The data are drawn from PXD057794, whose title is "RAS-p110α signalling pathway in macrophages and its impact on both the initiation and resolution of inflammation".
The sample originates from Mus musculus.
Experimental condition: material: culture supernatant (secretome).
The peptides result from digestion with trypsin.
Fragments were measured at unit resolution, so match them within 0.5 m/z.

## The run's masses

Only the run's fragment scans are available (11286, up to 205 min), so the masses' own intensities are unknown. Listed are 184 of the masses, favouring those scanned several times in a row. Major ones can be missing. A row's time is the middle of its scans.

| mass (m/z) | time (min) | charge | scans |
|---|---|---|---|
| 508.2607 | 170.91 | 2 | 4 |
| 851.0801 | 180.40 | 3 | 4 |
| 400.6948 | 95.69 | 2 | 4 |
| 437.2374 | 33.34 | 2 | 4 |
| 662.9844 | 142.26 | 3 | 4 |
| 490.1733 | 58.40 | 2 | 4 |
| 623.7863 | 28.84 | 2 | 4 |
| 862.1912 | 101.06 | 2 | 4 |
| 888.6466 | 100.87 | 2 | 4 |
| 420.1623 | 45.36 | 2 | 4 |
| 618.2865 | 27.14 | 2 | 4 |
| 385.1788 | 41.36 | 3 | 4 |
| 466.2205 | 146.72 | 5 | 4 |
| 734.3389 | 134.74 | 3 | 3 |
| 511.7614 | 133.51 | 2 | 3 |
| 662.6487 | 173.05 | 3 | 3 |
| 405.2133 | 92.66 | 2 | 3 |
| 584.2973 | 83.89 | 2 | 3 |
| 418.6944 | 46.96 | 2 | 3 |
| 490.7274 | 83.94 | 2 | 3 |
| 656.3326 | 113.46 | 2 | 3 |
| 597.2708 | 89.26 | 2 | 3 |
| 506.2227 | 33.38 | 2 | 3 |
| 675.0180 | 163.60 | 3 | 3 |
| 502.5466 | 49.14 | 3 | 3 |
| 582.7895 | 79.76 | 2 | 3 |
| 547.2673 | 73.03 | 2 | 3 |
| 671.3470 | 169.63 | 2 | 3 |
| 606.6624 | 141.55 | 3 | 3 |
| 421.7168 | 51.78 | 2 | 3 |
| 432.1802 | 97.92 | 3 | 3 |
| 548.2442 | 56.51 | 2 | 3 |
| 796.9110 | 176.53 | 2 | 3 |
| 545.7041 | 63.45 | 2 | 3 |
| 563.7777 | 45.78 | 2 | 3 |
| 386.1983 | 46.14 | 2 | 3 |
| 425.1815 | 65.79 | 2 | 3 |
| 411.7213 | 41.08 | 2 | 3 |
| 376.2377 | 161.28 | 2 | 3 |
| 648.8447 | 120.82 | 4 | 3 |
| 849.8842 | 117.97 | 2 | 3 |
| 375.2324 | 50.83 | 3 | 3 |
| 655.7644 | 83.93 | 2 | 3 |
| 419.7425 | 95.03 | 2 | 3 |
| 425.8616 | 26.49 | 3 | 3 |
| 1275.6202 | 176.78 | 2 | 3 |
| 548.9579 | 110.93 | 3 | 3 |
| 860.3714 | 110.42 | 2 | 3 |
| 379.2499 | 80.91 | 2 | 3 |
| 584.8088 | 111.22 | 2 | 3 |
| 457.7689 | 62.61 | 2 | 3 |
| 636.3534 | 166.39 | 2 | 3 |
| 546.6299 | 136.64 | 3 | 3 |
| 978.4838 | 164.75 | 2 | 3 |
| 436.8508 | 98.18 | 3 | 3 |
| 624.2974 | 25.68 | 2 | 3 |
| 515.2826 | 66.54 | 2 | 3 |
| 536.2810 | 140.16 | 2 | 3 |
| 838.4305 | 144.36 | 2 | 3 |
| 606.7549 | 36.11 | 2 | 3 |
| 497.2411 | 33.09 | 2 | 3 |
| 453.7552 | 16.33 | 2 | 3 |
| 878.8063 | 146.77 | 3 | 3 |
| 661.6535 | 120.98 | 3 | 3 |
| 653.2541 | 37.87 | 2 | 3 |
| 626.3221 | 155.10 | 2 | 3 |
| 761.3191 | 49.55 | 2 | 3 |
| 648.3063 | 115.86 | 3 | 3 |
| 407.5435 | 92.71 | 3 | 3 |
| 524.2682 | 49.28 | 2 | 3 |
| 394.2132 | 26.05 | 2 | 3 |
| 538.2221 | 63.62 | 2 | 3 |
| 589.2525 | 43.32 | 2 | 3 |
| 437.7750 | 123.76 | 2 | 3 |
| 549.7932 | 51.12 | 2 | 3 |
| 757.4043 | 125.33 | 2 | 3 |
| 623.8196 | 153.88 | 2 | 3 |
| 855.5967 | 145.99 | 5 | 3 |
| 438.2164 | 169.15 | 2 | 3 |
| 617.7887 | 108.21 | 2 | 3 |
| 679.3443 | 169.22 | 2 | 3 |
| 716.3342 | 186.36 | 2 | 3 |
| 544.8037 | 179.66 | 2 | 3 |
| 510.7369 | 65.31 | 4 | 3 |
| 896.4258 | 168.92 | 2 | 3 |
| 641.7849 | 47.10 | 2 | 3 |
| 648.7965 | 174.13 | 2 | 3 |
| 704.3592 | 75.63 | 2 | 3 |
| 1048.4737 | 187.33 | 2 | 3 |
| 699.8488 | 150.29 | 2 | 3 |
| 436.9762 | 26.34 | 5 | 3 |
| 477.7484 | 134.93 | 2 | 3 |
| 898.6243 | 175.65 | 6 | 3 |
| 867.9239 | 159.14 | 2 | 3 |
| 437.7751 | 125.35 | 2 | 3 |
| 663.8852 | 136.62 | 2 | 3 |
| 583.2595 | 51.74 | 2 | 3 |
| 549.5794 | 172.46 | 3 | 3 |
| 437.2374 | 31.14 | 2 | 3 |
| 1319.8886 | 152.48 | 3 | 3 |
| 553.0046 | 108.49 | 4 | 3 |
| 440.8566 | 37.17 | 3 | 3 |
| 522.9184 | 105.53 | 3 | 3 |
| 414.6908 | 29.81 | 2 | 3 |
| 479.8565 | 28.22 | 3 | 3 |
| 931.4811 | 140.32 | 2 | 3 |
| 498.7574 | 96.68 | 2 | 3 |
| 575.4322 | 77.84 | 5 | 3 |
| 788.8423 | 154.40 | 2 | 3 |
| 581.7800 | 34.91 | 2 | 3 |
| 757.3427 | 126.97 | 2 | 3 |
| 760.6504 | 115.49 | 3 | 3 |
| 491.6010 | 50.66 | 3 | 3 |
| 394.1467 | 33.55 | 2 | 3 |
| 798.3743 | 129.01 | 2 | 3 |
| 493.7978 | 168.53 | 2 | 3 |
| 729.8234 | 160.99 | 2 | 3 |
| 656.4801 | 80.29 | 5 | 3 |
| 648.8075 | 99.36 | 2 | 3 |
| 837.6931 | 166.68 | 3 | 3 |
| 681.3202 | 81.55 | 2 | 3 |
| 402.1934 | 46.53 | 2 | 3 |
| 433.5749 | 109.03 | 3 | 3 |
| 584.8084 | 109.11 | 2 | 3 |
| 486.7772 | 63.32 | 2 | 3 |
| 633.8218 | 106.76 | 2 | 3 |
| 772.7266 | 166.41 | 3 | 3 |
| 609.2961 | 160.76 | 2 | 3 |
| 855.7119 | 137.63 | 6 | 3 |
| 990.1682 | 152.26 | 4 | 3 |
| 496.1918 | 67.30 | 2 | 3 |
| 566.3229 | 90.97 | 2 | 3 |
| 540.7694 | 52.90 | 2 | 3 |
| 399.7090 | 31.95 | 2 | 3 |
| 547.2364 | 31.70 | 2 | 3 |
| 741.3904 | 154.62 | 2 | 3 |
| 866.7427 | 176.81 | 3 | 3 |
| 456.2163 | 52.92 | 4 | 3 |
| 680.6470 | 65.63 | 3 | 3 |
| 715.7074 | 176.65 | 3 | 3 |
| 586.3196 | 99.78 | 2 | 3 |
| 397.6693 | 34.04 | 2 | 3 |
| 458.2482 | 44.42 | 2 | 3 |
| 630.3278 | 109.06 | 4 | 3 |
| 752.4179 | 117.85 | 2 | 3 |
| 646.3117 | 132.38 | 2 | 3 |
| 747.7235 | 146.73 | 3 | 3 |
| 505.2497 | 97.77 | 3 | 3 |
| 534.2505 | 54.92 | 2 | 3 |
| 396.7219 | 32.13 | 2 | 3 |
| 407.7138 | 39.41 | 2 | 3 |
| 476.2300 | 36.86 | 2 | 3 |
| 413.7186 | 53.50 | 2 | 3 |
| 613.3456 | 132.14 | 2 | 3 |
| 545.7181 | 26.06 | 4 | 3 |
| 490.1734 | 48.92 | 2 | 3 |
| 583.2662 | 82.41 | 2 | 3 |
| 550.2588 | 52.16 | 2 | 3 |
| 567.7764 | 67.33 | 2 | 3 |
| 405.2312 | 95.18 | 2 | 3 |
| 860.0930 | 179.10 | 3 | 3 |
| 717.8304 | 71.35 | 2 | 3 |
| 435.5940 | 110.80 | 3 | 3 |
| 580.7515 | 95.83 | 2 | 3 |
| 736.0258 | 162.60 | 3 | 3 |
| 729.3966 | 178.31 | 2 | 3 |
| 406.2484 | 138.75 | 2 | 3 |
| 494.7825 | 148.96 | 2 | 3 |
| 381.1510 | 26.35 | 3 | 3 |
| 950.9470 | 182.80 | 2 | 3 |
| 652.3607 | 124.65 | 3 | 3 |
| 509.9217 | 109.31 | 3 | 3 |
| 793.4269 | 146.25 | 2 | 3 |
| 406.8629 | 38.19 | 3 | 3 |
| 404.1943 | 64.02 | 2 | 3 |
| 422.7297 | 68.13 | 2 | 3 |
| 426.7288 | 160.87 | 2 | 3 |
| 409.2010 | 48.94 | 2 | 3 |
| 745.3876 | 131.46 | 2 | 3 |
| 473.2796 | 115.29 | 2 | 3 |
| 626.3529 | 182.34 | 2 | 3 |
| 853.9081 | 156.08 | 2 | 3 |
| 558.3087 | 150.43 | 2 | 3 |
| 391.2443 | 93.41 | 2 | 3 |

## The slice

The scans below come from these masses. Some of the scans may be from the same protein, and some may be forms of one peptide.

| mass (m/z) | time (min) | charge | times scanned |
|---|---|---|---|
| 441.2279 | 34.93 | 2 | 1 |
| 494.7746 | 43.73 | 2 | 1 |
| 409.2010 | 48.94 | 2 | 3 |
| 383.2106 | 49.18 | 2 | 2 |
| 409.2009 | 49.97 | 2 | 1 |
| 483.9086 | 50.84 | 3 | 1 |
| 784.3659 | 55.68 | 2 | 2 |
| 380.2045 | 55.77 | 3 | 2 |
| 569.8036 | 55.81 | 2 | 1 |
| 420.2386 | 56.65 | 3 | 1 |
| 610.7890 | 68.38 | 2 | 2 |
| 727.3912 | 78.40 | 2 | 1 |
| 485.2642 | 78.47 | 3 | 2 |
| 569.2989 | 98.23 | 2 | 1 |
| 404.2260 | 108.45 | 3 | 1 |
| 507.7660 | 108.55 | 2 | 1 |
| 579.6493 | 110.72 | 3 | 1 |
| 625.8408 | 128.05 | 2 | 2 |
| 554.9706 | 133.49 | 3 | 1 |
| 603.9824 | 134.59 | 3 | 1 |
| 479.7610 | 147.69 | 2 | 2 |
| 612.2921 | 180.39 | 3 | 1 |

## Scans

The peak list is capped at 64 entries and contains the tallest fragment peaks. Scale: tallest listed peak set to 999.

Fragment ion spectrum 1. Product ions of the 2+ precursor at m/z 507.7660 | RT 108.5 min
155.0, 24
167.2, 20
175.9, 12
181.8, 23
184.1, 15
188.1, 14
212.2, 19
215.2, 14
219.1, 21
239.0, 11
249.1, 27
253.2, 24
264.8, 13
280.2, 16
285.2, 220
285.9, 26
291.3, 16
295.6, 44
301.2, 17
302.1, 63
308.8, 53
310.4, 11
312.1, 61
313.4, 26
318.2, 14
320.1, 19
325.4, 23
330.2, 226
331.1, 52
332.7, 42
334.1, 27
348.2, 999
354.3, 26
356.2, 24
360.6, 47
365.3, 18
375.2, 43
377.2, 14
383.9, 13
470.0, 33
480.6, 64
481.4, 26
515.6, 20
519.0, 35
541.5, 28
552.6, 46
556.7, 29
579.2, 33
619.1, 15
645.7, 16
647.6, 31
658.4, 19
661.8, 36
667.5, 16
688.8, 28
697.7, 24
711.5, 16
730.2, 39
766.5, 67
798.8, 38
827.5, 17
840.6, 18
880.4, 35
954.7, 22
What each peak is: b3-H2O or y3-H2O = 330.2; y3 or b3 = 348.2
Proposed peptide: SIFRYLES
P(correct): 0.30
Competing matches: none

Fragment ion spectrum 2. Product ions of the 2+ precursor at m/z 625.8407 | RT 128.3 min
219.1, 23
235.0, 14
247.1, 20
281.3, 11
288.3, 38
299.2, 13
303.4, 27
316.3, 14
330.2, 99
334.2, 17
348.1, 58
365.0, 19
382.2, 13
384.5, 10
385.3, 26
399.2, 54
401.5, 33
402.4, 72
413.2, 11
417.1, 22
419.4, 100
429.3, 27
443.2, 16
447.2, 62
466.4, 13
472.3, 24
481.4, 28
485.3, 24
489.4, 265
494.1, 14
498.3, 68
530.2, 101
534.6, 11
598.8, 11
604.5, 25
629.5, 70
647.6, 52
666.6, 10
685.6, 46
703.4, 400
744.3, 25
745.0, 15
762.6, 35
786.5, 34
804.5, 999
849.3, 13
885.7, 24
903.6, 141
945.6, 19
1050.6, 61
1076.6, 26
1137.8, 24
What each peak is: y2 +LR = 288.3; y3 +N = 402.4; y4 +S = 489.4; y5 +D = 604.5; y6 +V = 703.4; y7 +T = 804.5; y8 +V = 903.6; y9 +F = 1050.6; y10 +S = 1137.8; b4 = 447.2; b7 +TVD = 762.6; b10 +SNL = 1076.6; y3-NH3 = 385.3; y4-NH3 = 472.3; y7-H2O = 786.5; y8-H2O = 885.7; b3-H2O = 330.2; b4-H2O = 429.3; b5-H2O = 530.2; b6-H2O = 629.5; b9-H2O = 945.6; a4 = 419.4
Proposed peptide: LSFVTVDSNLR
P(correct): 0.99
Competing matches: none

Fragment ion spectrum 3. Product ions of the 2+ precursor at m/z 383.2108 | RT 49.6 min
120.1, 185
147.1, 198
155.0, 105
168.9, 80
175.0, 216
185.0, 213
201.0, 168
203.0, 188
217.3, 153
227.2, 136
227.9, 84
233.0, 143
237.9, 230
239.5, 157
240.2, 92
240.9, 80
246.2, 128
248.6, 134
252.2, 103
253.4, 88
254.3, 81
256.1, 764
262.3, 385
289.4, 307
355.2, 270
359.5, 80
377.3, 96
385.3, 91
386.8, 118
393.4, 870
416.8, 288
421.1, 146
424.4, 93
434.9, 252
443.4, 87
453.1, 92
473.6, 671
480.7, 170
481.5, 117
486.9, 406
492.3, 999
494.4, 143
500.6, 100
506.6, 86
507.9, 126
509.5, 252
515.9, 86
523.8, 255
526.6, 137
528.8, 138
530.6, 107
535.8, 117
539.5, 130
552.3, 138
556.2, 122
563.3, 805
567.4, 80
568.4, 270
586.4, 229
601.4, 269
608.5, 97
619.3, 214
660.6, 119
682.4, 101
What each peak is: y1 +K = 147.1; y2 +V = 246.2; y4 +VF = 492.3; y5 +A = 563.3; b2 +DS = 203.0; b6 = 619.3; b2-H2O = 185.0; b3-H2O = 256.1; a2 = 175.0; imm(F) = 120.1
Proposed peptide: DSAVFVK
P(correct): 0.99
Competing matches: none

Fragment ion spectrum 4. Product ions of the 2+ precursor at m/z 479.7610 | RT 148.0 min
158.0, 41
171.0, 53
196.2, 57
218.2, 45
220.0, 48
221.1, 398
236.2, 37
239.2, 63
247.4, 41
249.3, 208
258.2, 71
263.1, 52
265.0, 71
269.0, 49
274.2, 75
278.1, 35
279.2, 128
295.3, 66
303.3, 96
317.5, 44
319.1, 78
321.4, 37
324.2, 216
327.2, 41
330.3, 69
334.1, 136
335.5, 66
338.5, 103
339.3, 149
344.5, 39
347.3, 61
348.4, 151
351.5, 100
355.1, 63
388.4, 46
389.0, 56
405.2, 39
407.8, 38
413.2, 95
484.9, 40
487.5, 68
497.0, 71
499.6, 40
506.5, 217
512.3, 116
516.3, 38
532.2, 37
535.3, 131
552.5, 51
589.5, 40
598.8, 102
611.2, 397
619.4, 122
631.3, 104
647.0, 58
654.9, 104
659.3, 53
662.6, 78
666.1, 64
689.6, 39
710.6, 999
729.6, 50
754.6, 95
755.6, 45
What each peak is: y4 = 512.3; y5 +V = 611.2; y6 +V = 710.6; b2 +TF = 249.3; b3 +V = 348.4; b7 = 754.6; b3-H2O = 330.3; a2 = 221.1; b7 13C = 755.6
Proposed peptide: TFVVIHGW
P(correct): 0.90
Competing matches: none

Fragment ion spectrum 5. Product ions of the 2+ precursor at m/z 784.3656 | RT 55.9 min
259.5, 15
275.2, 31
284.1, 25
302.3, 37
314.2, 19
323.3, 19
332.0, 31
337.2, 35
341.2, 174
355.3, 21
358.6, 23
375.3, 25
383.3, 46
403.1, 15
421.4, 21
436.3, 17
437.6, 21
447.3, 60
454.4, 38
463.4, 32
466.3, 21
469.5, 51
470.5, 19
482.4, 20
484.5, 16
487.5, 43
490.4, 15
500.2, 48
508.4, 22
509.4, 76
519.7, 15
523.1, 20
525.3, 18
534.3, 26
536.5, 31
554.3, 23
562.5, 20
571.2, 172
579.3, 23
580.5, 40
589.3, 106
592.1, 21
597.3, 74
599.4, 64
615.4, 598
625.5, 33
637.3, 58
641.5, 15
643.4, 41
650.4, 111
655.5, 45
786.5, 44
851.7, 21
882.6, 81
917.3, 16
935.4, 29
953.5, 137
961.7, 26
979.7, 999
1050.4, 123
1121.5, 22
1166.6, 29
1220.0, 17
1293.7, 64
What each peak is: y2 +QK = 275.2; y4 +GD = 447.3; y6 +PA = 615.4; y9 +VPA = 882.6; y10 +P = 979.7; b6 = 589.3; b10 = 953.5; b11 +P = 1050.4; b12 +A = 1121.5; b14 +GD = 1293.7; y10-H2O = 961.7; b5-H2O = 500.2; b6-H2O = 571.2; a4 = 375.3
Proposed peptide: ADTDDAPVPAPAGDQK
P(correct): 0.98
Competing matches: none

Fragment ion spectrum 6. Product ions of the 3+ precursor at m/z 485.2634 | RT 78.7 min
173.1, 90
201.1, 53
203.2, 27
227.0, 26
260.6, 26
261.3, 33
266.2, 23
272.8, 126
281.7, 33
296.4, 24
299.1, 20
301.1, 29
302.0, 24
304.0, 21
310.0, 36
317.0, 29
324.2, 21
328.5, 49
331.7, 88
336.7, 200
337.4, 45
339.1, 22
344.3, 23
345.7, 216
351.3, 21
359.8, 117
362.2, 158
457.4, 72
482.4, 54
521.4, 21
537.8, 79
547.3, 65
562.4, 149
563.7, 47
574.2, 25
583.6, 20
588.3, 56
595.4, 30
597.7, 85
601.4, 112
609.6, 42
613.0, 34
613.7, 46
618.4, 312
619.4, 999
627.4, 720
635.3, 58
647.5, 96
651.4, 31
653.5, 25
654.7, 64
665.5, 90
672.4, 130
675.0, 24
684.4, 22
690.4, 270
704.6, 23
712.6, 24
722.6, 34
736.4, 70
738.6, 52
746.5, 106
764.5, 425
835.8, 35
What each peak is: y2 +NK = 261.3; y3 +T = 362.2; y5 +SL = 562.4; y6 +G = 619.4; y7 +A = 690.4; y7 2+ = 345.7; y14 2+ = 627.4; b8 = 665.5; b9 +V = 764.5; b14 2+ = 597.7; y3-H2O = 344.3; y4-H2O = 457.4; y6-H2O = 601.4; y7-H2O = 672.4; y14-H2O 2+ = 618.4; b9-H2O = 746.5; a2 = 173.1
Proposed peptide: SLGAHAAGVAGSLTNK
P(correct): 0.99
Competing matches: none

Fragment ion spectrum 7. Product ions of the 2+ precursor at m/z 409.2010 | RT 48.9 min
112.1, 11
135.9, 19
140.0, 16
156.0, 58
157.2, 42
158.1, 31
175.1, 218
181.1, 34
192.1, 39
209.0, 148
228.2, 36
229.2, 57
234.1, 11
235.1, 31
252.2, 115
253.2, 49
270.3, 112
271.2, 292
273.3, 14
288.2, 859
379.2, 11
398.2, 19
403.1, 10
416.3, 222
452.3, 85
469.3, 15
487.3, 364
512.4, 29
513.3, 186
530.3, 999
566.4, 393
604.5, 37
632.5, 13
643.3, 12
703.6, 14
What each peak is: y1 +R = 175.1; y2 +L = 288.2; b4 = 416.3; b5 +N = 530.3; y2-H2O = 270.3; y2-NH3 = 271.2; b5-H2O = 512.4; b5-NH3 = 513.3
Proposed peptide: GGWDNLR
P(correct): 0.90
Competing matches: none

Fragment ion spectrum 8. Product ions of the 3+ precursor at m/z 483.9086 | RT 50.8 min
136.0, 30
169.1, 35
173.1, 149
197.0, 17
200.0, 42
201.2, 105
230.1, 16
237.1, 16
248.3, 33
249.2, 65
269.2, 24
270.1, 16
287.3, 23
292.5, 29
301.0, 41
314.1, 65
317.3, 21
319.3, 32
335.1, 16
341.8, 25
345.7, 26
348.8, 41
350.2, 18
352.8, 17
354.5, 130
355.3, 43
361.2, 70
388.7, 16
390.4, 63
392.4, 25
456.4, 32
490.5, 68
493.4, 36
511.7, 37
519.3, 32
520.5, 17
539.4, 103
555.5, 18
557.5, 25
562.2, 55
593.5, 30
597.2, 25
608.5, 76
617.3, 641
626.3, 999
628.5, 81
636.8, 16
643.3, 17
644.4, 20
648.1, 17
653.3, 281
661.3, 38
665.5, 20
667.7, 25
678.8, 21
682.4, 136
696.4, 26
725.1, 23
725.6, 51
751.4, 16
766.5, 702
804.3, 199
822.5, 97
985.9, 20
What each peak is: y2 +TK = 248.3; y5 +AGY = 539.4; y8 +PVS = 822.5; y9 2+ +Y = 493.4; b5 = 628.5; b8 2+ +PVS = 456.4; b6-H2O 2+ or y7-H2O 2+ = 354.5; y11-H2O 2+ or y11-NH3 2+ = 617.3
Proposed peptide: AQQHYPVSAGYTK
P(correct): 0.99
Competing matches: none

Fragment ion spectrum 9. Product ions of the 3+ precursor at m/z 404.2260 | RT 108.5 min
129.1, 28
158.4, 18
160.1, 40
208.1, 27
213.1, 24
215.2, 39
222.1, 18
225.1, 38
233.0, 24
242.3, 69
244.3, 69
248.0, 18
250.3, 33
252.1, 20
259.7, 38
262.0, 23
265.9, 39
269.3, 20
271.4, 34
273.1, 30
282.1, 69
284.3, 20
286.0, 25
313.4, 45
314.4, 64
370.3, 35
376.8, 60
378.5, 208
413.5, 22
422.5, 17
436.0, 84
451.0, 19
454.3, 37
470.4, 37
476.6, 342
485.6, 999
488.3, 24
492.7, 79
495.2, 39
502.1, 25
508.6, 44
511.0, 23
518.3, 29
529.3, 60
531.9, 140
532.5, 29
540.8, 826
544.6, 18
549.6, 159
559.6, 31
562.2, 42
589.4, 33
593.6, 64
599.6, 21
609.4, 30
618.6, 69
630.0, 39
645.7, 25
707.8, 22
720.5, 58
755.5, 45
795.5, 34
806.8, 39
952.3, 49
What each peak is: y5 = 618.6; y6 +H = 755.5; y6 2+ = 378.5; y7 2+ +D = 436.0; y8 2+ +V = 485.6; y9 2+ +Q = 549.6; b8 2+ = 476.6; a3 = 313.4
Proposed peptide: LQVDHMNLLK
P(correct): 0.99
Competing matches: none

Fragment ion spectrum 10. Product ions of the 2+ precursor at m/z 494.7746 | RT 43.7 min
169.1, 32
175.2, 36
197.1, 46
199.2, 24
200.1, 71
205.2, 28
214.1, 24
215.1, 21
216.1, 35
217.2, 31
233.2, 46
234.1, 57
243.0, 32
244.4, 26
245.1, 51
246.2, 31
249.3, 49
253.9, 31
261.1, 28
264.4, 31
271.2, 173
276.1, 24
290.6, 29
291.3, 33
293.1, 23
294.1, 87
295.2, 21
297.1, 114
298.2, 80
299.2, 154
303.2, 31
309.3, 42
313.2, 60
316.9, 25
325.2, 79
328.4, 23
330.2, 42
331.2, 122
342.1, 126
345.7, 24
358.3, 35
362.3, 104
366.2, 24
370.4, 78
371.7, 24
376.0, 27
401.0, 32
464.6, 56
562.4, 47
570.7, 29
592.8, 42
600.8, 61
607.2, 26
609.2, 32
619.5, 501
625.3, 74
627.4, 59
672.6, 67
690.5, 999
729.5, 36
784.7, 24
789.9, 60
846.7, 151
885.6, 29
Against scan 6, this peptide measures about 465.23 Da lighter. Recurring here: that scan's y2, y3, y5, y6 and y7. Shifted by that mass: that scan's b8 to 200.1 (b3 here), b9 to 299.2 (b4 here).
What each peak is: y2 +NK = 261.1; y3 +T = 362.3; y5 +SL = 562.4; y6 +G = 619.5; y7 +A = 690.5; y9 +GV = 846.7; b3 +AAG = 200.1; b4 +V = 299.2; b5 +A = 370.4; b8 +GSL = 627.4; a4 = 271.2
Proposed peptide: AAGVAGSLTNK
P(correct): 0.99
Competing matches: none

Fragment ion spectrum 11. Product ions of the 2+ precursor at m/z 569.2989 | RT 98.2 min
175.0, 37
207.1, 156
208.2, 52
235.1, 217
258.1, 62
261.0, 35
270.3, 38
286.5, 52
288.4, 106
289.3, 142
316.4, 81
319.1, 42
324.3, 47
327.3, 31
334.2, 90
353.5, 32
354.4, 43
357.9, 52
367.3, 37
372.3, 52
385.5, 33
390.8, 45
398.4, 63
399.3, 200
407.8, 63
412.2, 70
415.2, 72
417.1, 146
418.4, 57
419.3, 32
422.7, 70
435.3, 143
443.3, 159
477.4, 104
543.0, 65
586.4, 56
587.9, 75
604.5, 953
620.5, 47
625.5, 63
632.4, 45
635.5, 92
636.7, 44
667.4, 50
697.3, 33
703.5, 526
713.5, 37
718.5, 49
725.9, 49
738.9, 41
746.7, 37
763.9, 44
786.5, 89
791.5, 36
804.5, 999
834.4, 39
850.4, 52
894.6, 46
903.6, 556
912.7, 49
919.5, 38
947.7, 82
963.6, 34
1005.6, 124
Relative to scan 2, the neutral mass is about 113.08 Da lighter. The peaks in common include scan 2's y2, y5, y6, y7 and y8. Shifted by that mass: that scan's b4 to 334.2 (b3 here), b10 to 963.6 (b9 here).
What each peak is: y2 +LR = 288.4; y5 +DSN = 604.5; y6 +V = 703.5; y7 +T = 804.5; y8 +V = 903.6; b2 +SF = 235.1; b3 +V = 334.2; b4 +T = 435.3; b8 = 850.4; b9 +L = 963.6; y2-H2O = 270.3; y5-H2O = 586.4; y7-H2O = 786.5; b3-H2O = 316.4; b7-H2O = 718.5; a2 = 207.1
Proposed peptide: SFVTVDSNLR
P(correct): 0.99
Competing matches: none

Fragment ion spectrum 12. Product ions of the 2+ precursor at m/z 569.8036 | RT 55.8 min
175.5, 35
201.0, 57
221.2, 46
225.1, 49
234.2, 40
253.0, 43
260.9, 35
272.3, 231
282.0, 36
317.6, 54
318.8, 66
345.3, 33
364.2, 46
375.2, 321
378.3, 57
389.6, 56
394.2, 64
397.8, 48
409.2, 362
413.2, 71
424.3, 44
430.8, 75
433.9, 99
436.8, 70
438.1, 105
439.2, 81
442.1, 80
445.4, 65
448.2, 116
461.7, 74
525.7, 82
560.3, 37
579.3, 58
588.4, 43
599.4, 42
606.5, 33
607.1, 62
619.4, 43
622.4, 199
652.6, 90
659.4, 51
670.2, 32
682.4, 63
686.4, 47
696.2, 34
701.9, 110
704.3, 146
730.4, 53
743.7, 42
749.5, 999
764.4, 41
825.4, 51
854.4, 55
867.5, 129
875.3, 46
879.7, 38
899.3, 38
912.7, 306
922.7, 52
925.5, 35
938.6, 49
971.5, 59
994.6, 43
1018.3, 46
What each peak is: y2 +PR = 272.3; y3 +H = 409.2; y5 +QD = 652.6; y6 +P = 749.5; y6 2+ = 375.2; y7 +Y = 912.7; b6 = 730.4; b7 +H = 867.5
Proposed peptide: LLYPQDHPR
P(correct): 0.99
Competing matches: none

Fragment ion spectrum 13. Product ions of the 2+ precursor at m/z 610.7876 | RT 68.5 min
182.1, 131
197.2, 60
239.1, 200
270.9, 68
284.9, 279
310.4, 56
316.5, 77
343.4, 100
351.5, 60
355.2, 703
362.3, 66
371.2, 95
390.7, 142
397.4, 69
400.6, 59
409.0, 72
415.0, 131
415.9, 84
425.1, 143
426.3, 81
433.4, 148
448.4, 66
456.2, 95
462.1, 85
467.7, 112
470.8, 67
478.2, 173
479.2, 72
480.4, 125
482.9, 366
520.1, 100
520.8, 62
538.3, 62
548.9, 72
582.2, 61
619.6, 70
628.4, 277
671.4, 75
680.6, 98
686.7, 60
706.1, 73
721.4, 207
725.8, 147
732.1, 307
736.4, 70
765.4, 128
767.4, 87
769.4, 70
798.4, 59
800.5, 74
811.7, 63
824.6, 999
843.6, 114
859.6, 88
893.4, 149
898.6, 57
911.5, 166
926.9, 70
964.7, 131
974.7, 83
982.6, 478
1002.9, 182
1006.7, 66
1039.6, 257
What each peak is: y2 +GY = 239.1; y4 +SA = 397.4; y8 = 893.4; b5 = 628.4; b7 +PV = 824.6; b8 +S = 911.5; b9 +A = 982.6; b10 +G = 1039.6; y5-H2O = 478.2; b4-NH3 = 448.4; b9-H2O = 964.7; b9-H2O 2+ = 482.9; y1 or b2-H2O = 182.1; y5-H2O 13C = 479.2
Proposed peptide: AQQHYPVSAGY
P(correct): 0.99
Competing matches: none

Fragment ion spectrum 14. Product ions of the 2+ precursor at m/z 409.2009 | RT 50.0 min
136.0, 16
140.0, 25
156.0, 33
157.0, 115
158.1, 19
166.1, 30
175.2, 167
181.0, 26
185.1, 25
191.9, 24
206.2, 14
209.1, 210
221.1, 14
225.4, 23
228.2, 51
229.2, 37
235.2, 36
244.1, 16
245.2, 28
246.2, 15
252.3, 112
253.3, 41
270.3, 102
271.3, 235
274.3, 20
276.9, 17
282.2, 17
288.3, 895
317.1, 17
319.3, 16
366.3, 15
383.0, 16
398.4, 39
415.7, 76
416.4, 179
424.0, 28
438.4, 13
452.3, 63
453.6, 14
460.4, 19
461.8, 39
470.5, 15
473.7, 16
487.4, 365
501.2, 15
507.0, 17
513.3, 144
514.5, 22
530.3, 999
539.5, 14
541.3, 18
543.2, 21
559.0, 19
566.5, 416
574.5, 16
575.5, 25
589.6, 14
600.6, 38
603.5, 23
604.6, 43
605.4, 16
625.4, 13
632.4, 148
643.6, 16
What each peak is: y1 +R = 175.2; y2 +L = 288.3; b4 = 416.4; b5 +N = 530.3; y1-H2O = 157.0; y2-H2O = 270.3; y2-NH3 = 271.3; b4-H2O = 398.4; b5-NH3 = 513.3; b5-NH3 13C = 514.5
Proposed peptide: GGWDNLR
P(correct): 0.30
Competing matches: none

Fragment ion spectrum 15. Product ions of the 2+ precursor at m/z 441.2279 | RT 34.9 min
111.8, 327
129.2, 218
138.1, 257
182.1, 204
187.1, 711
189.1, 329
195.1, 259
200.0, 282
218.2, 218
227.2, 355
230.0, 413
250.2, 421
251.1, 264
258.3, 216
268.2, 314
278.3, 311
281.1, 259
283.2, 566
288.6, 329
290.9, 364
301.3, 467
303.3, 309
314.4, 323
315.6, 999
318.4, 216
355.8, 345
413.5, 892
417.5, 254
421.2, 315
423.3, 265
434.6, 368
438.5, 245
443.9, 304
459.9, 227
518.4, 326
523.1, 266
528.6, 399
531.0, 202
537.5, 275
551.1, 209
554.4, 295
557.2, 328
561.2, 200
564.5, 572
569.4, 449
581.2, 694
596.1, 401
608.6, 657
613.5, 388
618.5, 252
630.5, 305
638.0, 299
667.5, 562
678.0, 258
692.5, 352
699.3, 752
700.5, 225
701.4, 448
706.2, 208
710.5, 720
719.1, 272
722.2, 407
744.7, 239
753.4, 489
What each peak is: y5 = 581.2; y7 +AT = 753.4; b2 +GA = 129.2; b3 +A = 200.0; b4 +T = 301.3; b3-H2O = 182.1
Proposed peptide: GAATFTSAR
P(correct): 0.90
Competing matches: none

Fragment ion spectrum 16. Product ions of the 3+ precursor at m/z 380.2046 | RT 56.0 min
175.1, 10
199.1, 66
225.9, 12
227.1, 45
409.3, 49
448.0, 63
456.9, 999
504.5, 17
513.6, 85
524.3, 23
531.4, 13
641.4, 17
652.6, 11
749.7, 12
What each peak is: y1 +R = 175.1; y3 +HP = 409.3; y4 +D = 524.3; y7 2+ +YPQ = 456.9; y8 2+ +L = 513.6; b2 +LL = 227.1; y7-H2O 2+ = 448.0; a2 = 199.1
Proposed peptide: LLYPQDHPR
P(correct): 0.99
Competing matches: none

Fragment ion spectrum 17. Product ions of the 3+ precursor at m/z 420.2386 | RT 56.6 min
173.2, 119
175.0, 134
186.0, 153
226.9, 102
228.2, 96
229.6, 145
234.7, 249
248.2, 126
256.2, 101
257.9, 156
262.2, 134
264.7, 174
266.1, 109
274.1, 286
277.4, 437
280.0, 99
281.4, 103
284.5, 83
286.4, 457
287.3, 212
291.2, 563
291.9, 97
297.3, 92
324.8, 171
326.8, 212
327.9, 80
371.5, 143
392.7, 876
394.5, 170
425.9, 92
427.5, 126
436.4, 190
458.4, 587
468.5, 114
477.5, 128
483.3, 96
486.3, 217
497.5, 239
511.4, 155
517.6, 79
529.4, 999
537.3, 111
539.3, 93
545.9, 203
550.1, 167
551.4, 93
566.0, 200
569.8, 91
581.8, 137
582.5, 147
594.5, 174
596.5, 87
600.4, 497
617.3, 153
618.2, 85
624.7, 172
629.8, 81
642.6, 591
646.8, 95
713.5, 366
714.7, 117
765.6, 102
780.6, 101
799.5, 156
What each peak is: y2 +VR = 274.1; y3 +P = 371.5; y4 +S = 458.4; y5 +A = 529.4; y6 +L = 642.6; y9 2+ +HTL = 497.5; y10 2+ +H = 566.0; b2 +QH = 266.1; b5 +HTL = 617.3; b2-H2O = 248.2; b4-H2O = 486.3; y2-H2O or y5-H2O 2+ = 256.2
Proposed peptide: QHHTLLASPVR
P(correct): 0.99
Competing matches: none

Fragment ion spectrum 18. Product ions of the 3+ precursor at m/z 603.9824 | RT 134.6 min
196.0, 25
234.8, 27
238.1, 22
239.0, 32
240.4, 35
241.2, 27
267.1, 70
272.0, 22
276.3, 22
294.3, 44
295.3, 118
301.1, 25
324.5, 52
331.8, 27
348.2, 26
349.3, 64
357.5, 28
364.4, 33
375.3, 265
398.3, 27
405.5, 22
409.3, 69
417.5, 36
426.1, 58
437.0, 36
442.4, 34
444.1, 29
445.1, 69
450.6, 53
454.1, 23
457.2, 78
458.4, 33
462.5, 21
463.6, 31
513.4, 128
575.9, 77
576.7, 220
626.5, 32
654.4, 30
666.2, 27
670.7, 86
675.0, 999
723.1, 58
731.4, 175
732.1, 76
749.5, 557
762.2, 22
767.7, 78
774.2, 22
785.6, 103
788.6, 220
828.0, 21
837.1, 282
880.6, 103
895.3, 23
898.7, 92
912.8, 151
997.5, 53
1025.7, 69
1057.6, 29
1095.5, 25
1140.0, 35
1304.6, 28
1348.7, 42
Compared with scan 12, this peptide measures about 671.33 Da heavier. Recurring here: scan 12's y3, y6, y6 2+ and y7.
What each peak is: y3 +HPR = 409.3; y6 +PQD = 749.5; y6 2+ = 375.3; y7 +Y = 912.8; y8 +L = 1025.7; y8 2+ = 513.4; y10 2+ +LL = 626.5; y11 2+ +P = 675.0; y13 2+ +NI = 788.6; b3 +M[+15.9949]SN = 349.3; b4 +I = 462.5; b7 +PLL = 785.6; b8 +L = 898.7; b6-H2O = 654.4; b8-H2O = 880.6; y6-H2O or y12 2+ = 731.4
Proposed peptide: M[+15.9949]SNIPLLLYPQDHPR
P(correct): 0.99
Competing matches: none

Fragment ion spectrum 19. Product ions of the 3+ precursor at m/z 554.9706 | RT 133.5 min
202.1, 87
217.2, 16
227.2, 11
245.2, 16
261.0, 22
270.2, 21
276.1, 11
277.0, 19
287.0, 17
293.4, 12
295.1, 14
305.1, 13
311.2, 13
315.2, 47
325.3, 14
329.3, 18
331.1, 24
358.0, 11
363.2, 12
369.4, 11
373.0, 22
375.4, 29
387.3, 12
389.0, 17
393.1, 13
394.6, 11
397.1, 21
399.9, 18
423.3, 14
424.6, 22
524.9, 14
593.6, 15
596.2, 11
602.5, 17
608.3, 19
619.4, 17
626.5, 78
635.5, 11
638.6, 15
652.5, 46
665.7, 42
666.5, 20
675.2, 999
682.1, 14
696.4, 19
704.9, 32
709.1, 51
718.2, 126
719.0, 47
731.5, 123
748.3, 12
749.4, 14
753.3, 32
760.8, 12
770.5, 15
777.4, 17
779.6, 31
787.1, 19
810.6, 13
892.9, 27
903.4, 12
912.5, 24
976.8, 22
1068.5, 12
Relative to scan 12, the neutral mass is about 524.30 Da heavier. Recurring here: scan 12's y5, y6 2+ and y7.
What each peak is: y5 = 652.5; y6 2+ +P = 375.4; y7 +Y = 912.5; y10 2+ +LLL = 626.5; y11 2+ +P = 675.2; b2 +SN = 202.1; b3 +I = 315.2; y13-H2O 2+ = 779.6; y12 2+ or y6-H2O = 731.5
Proposed peptide: SNIPLLLYPQDHPR
P(correct): 0.99
Competing matches: none

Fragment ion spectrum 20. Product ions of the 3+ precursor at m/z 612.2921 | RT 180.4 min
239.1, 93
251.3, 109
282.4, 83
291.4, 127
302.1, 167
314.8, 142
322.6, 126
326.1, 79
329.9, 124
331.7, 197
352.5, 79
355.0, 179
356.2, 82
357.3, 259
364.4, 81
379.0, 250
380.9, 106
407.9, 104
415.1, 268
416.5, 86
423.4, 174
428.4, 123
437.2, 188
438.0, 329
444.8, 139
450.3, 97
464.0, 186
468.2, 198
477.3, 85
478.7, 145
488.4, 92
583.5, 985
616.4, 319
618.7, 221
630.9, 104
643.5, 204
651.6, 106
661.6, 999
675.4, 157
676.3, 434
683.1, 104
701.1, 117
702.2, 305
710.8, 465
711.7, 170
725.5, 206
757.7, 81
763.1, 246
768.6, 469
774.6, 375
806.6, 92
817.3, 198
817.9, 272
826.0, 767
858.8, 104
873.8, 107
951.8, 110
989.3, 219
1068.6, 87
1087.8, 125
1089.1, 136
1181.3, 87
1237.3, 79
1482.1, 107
What each peak is: y3 +FTR = 423.4; y5 +HT = 661.6; y6 +L = 774.6; y7 +V = 873.8; y9 +VD = 1087.8; y11 2+ +DF = 675.4; y12 2+ +A = 710.8; y13 2+ +D = 768.6; y14 2+ +D = 826.0; y15 3+ +P = 583.5; y5-H2O = 643.5; y12-H2O 2+ = 702.2; y14-H2O 2+ = 817.3; b5-H2O = 468.2
Proposed peptide: SPDDADFVDVLHTFTR
P(correct): 0.99
Competing matches: none

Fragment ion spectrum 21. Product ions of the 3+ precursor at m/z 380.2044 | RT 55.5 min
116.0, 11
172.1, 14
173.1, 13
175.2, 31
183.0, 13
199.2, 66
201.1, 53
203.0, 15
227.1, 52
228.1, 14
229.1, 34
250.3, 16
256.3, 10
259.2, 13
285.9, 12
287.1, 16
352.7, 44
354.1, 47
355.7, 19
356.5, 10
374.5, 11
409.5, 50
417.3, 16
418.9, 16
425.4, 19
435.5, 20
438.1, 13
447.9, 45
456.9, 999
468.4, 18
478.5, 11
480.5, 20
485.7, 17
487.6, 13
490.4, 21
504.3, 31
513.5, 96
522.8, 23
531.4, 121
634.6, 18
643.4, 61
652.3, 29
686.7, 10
The same precursor as scan 16. Shared peaks include that scan's b2, y1, y3, y7 2+ and y8 2+.
What each peak is: y1 +R = 175.2; y3 +HP = 409.5; y5 +QD = 652.3; y7 2+ +YP = 456.9; y8 2+ +L = 513.5; b2 +LL = 227.1; y7-H2O 2+ = 447.9; y8-H2O 2+ = 504.3; a2 = 199.2
Proposed peptide: LLYPQDHPR
P(correct): 0.75
Competing matches: none

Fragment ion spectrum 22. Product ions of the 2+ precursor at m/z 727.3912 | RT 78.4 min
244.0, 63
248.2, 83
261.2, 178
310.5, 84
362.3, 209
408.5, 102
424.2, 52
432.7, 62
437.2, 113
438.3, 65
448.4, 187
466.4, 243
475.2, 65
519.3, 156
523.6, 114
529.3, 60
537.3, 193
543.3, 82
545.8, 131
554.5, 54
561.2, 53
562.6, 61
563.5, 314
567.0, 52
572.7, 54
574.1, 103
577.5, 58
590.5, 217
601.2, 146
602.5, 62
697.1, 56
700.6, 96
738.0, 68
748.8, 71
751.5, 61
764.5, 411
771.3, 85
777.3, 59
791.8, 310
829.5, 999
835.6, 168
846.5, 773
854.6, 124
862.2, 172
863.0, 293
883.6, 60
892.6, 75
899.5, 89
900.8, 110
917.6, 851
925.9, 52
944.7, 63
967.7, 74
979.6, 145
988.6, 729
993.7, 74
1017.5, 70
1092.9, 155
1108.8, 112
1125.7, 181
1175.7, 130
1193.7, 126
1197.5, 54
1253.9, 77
The same neutral mass as scan 6, in a different charge state and at about the same time. The peaks in common include scan 6's b9, y2 and y3.
What each peak is: y2 +NK = 261.2; y3 +T = 362.3; y9 = 846.5; y10 +A = 917.6; y11 +A = 988.6; y12 +H = 1125.7; y12 2+ = 563.5; b5 = 466.4; b6 +A = 537.3; b9 +AGV = 764.5; b10 +A = 835.6; b11 +G = 892.6; b12 +S = 979.6; b14 +LT = 1193.7; y9-NH3 = 829.5; y10-H2O = 899.5; b5-H2O = 448.4; b6-H2O = 519.3; b7-H2O = 590.5; b14-H2O = 1175.7
Proposed peptide: SLGAHAAGVAGSLTNK
P(correct): 0.99
Competing matches: none

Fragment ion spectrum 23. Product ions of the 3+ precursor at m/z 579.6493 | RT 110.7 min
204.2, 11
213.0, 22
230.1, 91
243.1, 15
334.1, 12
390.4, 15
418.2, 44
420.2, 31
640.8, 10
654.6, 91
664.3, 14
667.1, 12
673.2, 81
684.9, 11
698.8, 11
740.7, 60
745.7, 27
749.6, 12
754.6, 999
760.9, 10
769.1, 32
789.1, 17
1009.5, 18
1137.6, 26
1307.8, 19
What each peak is: y2 +PN = 230.1; y13 2+ = 740.7; y14 2+ +G = 769.1; b13 2+ = 673.2; b14 2+ +Y = 754.6; y2-NH3 = 213.0; y7-H2O 2+ = 420.2; b14-H2O 2+ = 745.7
Proposed peptide: SIGIQKPVGHVDIYPN
P(correct): 0.90
Competing matches: none

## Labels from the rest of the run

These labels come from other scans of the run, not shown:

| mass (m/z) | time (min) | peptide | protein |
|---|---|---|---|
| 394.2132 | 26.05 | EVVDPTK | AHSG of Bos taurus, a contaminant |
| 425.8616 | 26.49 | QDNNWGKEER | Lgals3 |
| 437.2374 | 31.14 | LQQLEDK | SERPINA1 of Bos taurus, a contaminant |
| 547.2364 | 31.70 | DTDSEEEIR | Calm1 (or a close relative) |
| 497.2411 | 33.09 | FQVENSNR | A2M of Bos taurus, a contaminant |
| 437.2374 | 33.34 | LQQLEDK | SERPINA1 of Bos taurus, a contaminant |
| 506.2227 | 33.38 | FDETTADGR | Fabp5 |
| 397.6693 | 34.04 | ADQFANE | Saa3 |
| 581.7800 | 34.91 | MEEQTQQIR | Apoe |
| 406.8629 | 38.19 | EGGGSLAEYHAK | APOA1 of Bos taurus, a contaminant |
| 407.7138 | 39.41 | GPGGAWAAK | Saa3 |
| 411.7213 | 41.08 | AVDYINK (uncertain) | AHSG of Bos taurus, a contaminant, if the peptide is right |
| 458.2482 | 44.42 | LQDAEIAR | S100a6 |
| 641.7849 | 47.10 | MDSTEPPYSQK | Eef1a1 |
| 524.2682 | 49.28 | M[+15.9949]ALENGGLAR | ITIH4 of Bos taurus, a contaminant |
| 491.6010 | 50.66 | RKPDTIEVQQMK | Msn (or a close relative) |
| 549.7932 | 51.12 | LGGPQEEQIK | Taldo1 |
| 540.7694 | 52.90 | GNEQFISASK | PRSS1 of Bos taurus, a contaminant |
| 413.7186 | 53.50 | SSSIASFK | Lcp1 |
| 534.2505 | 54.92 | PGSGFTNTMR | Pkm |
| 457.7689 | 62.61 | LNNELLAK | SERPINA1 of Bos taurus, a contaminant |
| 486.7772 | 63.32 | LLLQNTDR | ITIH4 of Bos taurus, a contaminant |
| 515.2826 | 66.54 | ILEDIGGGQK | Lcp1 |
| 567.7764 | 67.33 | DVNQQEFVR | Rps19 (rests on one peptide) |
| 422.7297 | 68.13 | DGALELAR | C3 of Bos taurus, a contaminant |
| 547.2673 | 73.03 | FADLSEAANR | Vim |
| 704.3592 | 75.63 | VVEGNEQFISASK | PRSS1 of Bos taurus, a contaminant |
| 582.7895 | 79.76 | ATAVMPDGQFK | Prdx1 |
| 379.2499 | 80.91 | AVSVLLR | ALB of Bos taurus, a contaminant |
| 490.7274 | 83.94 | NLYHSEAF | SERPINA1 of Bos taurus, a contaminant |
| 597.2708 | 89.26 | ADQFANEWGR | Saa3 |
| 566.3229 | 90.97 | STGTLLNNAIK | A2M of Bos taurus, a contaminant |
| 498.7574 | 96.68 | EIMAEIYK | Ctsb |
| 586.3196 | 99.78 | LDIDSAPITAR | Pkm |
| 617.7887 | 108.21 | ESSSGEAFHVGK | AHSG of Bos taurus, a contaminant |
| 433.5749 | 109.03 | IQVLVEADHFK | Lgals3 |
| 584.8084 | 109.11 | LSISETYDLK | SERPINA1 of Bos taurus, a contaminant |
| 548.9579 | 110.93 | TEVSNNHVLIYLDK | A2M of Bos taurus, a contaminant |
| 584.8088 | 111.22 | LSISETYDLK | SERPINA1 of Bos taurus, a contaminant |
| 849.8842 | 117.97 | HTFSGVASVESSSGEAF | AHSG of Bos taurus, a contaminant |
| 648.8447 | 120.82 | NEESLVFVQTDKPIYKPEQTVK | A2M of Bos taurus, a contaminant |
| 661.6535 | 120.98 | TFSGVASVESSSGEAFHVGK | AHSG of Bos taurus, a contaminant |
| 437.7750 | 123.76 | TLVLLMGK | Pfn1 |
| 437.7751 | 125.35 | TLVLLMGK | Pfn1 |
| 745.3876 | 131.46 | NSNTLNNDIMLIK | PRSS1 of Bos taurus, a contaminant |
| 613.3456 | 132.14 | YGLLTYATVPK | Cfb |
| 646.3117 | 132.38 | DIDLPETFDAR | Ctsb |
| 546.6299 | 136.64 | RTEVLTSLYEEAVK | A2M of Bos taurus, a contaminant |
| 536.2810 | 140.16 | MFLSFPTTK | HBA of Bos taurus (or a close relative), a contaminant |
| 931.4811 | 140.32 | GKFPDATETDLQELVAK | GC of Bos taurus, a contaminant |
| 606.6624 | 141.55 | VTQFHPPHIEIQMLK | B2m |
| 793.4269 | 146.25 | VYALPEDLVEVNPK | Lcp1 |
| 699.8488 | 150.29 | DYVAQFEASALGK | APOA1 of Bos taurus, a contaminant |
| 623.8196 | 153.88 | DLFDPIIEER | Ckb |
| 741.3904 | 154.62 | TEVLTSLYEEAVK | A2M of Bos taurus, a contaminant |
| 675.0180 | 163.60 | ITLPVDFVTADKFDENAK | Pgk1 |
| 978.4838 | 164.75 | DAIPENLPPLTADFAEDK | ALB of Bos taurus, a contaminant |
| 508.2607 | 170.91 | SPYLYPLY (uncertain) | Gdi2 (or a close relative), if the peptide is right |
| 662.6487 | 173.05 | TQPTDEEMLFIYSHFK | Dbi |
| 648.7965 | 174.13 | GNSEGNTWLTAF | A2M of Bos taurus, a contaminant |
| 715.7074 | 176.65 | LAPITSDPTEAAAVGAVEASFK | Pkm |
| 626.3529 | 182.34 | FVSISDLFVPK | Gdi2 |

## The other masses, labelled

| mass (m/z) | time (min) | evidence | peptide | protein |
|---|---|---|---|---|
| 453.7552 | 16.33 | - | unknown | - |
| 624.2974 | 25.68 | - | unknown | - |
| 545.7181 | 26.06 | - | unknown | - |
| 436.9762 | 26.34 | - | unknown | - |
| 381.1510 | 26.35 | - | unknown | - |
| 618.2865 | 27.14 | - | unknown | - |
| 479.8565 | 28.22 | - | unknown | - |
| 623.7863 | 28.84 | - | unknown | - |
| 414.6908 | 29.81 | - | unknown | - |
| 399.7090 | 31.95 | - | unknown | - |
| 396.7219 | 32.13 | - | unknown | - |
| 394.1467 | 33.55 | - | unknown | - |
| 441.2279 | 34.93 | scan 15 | GAATFTSAR | A2M of Bos taurus, a contaminant |
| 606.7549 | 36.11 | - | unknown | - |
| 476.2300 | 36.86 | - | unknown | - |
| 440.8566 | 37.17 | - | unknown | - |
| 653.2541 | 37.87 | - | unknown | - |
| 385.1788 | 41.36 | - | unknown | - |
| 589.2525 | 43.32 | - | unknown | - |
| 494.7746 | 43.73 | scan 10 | AAGVAGSLTNK | Lpl |
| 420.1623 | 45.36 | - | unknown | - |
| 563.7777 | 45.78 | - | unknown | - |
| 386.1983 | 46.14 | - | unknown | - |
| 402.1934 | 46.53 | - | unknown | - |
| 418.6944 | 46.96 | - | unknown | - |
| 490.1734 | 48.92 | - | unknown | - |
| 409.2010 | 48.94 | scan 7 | GGWDNLR | Mpeg1 |
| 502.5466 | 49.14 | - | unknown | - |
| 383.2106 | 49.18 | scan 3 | DSAVFVK | Lpl |
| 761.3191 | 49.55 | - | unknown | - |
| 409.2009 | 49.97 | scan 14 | GGWDNLR (only a guess) | Mpeg1, if the peptide is right |
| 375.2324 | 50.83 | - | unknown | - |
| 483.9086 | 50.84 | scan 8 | AQQHYPVSAGYTK | Lpl |
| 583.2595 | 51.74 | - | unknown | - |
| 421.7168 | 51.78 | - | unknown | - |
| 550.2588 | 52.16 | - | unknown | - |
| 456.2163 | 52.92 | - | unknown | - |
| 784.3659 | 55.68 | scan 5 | ADTDDAPVPAPAGDQK | Nucb1 |
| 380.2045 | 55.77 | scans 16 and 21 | LLYPQDHPR | Psap |
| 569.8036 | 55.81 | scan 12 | LLYPQDHPR | Psap |
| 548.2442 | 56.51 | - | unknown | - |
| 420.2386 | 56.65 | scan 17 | QHHTLLASPVR | A2M of Bos taurus, a contaminant |
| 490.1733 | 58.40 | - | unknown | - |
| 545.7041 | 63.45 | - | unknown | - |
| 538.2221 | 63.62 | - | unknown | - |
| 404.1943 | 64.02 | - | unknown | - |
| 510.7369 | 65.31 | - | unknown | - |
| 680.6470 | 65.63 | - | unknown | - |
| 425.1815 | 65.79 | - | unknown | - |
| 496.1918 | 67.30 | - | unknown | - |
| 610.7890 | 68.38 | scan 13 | AQQHYPVSAGY | Lpl |
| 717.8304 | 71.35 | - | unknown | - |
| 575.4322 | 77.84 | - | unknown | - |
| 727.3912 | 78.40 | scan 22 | SLGAHAAGVAGSLTNK | Lpl |
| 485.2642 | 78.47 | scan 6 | SLGAHAAGVAGSLTNK | Lpl |
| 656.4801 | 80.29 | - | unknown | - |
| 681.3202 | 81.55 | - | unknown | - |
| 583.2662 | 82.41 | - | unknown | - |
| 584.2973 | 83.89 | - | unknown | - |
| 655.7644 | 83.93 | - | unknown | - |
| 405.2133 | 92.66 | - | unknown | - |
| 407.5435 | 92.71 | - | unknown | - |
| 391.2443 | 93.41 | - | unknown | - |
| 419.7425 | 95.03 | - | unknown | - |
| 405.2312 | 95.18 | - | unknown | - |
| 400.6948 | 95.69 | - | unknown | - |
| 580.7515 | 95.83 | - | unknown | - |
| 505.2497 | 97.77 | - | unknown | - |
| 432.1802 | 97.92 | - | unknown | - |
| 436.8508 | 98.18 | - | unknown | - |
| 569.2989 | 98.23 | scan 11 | SFVTVDSNLR | A2M of Bos taurus, a contaminant |
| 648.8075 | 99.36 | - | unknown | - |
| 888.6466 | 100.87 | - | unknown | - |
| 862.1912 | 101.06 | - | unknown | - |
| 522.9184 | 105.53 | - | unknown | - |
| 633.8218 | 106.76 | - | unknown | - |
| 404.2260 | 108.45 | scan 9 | LQVDHMNLLK | Nucb1 |
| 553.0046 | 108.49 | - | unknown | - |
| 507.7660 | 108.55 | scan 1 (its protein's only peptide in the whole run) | SIFRYLES (only a guess) | Clspn, if the peptide is right (rests on one peptide) |
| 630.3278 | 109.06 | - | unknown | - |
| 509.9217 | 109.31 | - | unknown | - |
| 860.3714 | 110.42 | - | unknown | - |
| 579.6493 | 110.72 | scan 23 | SIGIQKPVGHVDIYPN | Lpl |
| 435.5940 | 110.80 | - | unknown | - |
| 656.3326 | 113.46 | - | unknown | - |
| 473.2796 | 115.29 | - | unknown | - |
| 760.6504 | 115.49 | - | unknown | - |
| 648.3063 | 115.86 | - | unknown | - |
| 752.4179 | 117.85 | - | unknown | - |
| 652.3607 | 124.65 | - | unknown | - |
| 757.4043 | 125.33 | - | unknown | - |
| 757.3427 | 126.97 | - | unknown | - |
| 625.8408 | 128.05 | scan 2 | LSFVTVDSNLR | A2M of Bos taurus, a contaminant |
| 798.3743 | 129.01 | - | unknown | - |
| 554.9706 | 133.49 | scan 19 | SNIPLLLYPQDHPR | Psap |
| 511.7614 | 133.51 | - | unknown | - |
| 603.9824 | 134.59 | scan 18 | M[+15.9949]SNIPLLLYPQDHPR | Psap |
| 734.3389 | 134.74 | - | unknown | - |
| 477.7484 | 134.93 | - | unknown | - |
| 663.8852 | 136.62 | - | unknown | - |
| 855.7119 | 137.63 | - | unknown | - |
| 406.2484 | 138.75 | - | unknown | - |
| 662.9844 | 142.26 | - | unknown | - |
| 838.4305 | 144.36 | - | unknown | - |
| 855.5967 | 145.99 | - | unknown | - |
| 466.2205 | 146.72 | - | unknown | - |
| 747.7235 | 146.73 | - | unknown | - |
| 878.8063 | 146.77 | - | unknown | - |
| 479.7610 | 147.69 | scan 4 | TFVVIHGW | Lpl |
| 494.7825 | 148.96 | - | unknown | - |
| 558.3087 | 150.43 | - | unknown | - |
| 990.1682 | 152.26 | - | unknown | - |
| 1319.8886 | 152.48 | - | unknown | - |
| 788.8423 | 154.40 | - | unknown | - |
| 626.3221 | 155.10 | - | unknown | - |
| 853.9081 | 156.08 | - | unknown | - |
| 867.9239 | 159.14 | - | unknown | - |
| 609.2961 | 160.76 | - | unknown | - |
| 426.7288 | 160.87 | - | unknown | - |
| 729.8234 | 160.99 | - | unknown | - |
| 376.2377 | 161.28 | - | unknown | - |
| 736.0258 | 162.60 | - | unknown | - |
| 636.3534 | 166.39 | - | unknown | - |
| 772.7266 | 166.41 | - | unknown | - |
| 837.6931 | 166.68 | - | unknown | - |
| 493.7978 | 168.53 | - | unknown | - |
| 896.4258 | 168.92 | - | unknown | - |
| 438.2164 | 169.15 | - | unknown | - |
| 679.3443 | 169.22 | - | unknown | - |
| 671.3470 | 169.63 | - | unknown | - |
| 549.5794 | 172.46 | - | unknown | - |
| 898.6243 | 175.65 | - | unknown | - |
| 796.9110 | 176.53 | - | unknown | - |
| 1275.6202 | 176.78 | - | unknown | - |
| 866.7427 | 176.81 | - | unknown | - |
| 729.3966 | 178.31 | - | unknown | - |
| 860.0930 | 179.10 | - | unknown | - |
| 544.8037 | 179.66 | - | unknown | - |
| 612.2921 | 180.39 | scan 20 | SPDDADFVDVLHTFTR | Lpl |
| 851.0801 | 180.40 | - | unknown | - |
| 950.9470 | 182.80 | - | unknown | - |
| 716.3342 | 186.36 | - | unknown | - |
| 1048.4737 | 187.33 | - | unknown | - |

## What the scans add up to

- Scans 2, 11, 15 and 17: 4 peptides of Alpha-2-macroglobulin (A2M, Q7SIH1, Bos taurus), a common contaminant. These scans cover residues 350-360, 700-710 and 1302-1310 of its 1510 residues.
- Scans 3, 4, 6, 8, 10, 13, 20, 22 and 23: 8 peptides of Lipoprotein lipase (Lpl, P11152). These scans cover residues 75-82, 117-129, 159-174, 199-214, 220-235 and 458-464 of its 474 residues.
- Scans 5 and 9: 2 peptides of Nucleobindin-1 (Nucb1, Q02819). These scans cover residues 126-135 and 420-435 of its 459 residues.
- Scans 12, 16, 18 and 19: 3 peptides of Prosaposin (Psap, Q61207). These scans cover residues 171-185 of its 557 residues. Scan 21 may belong here too.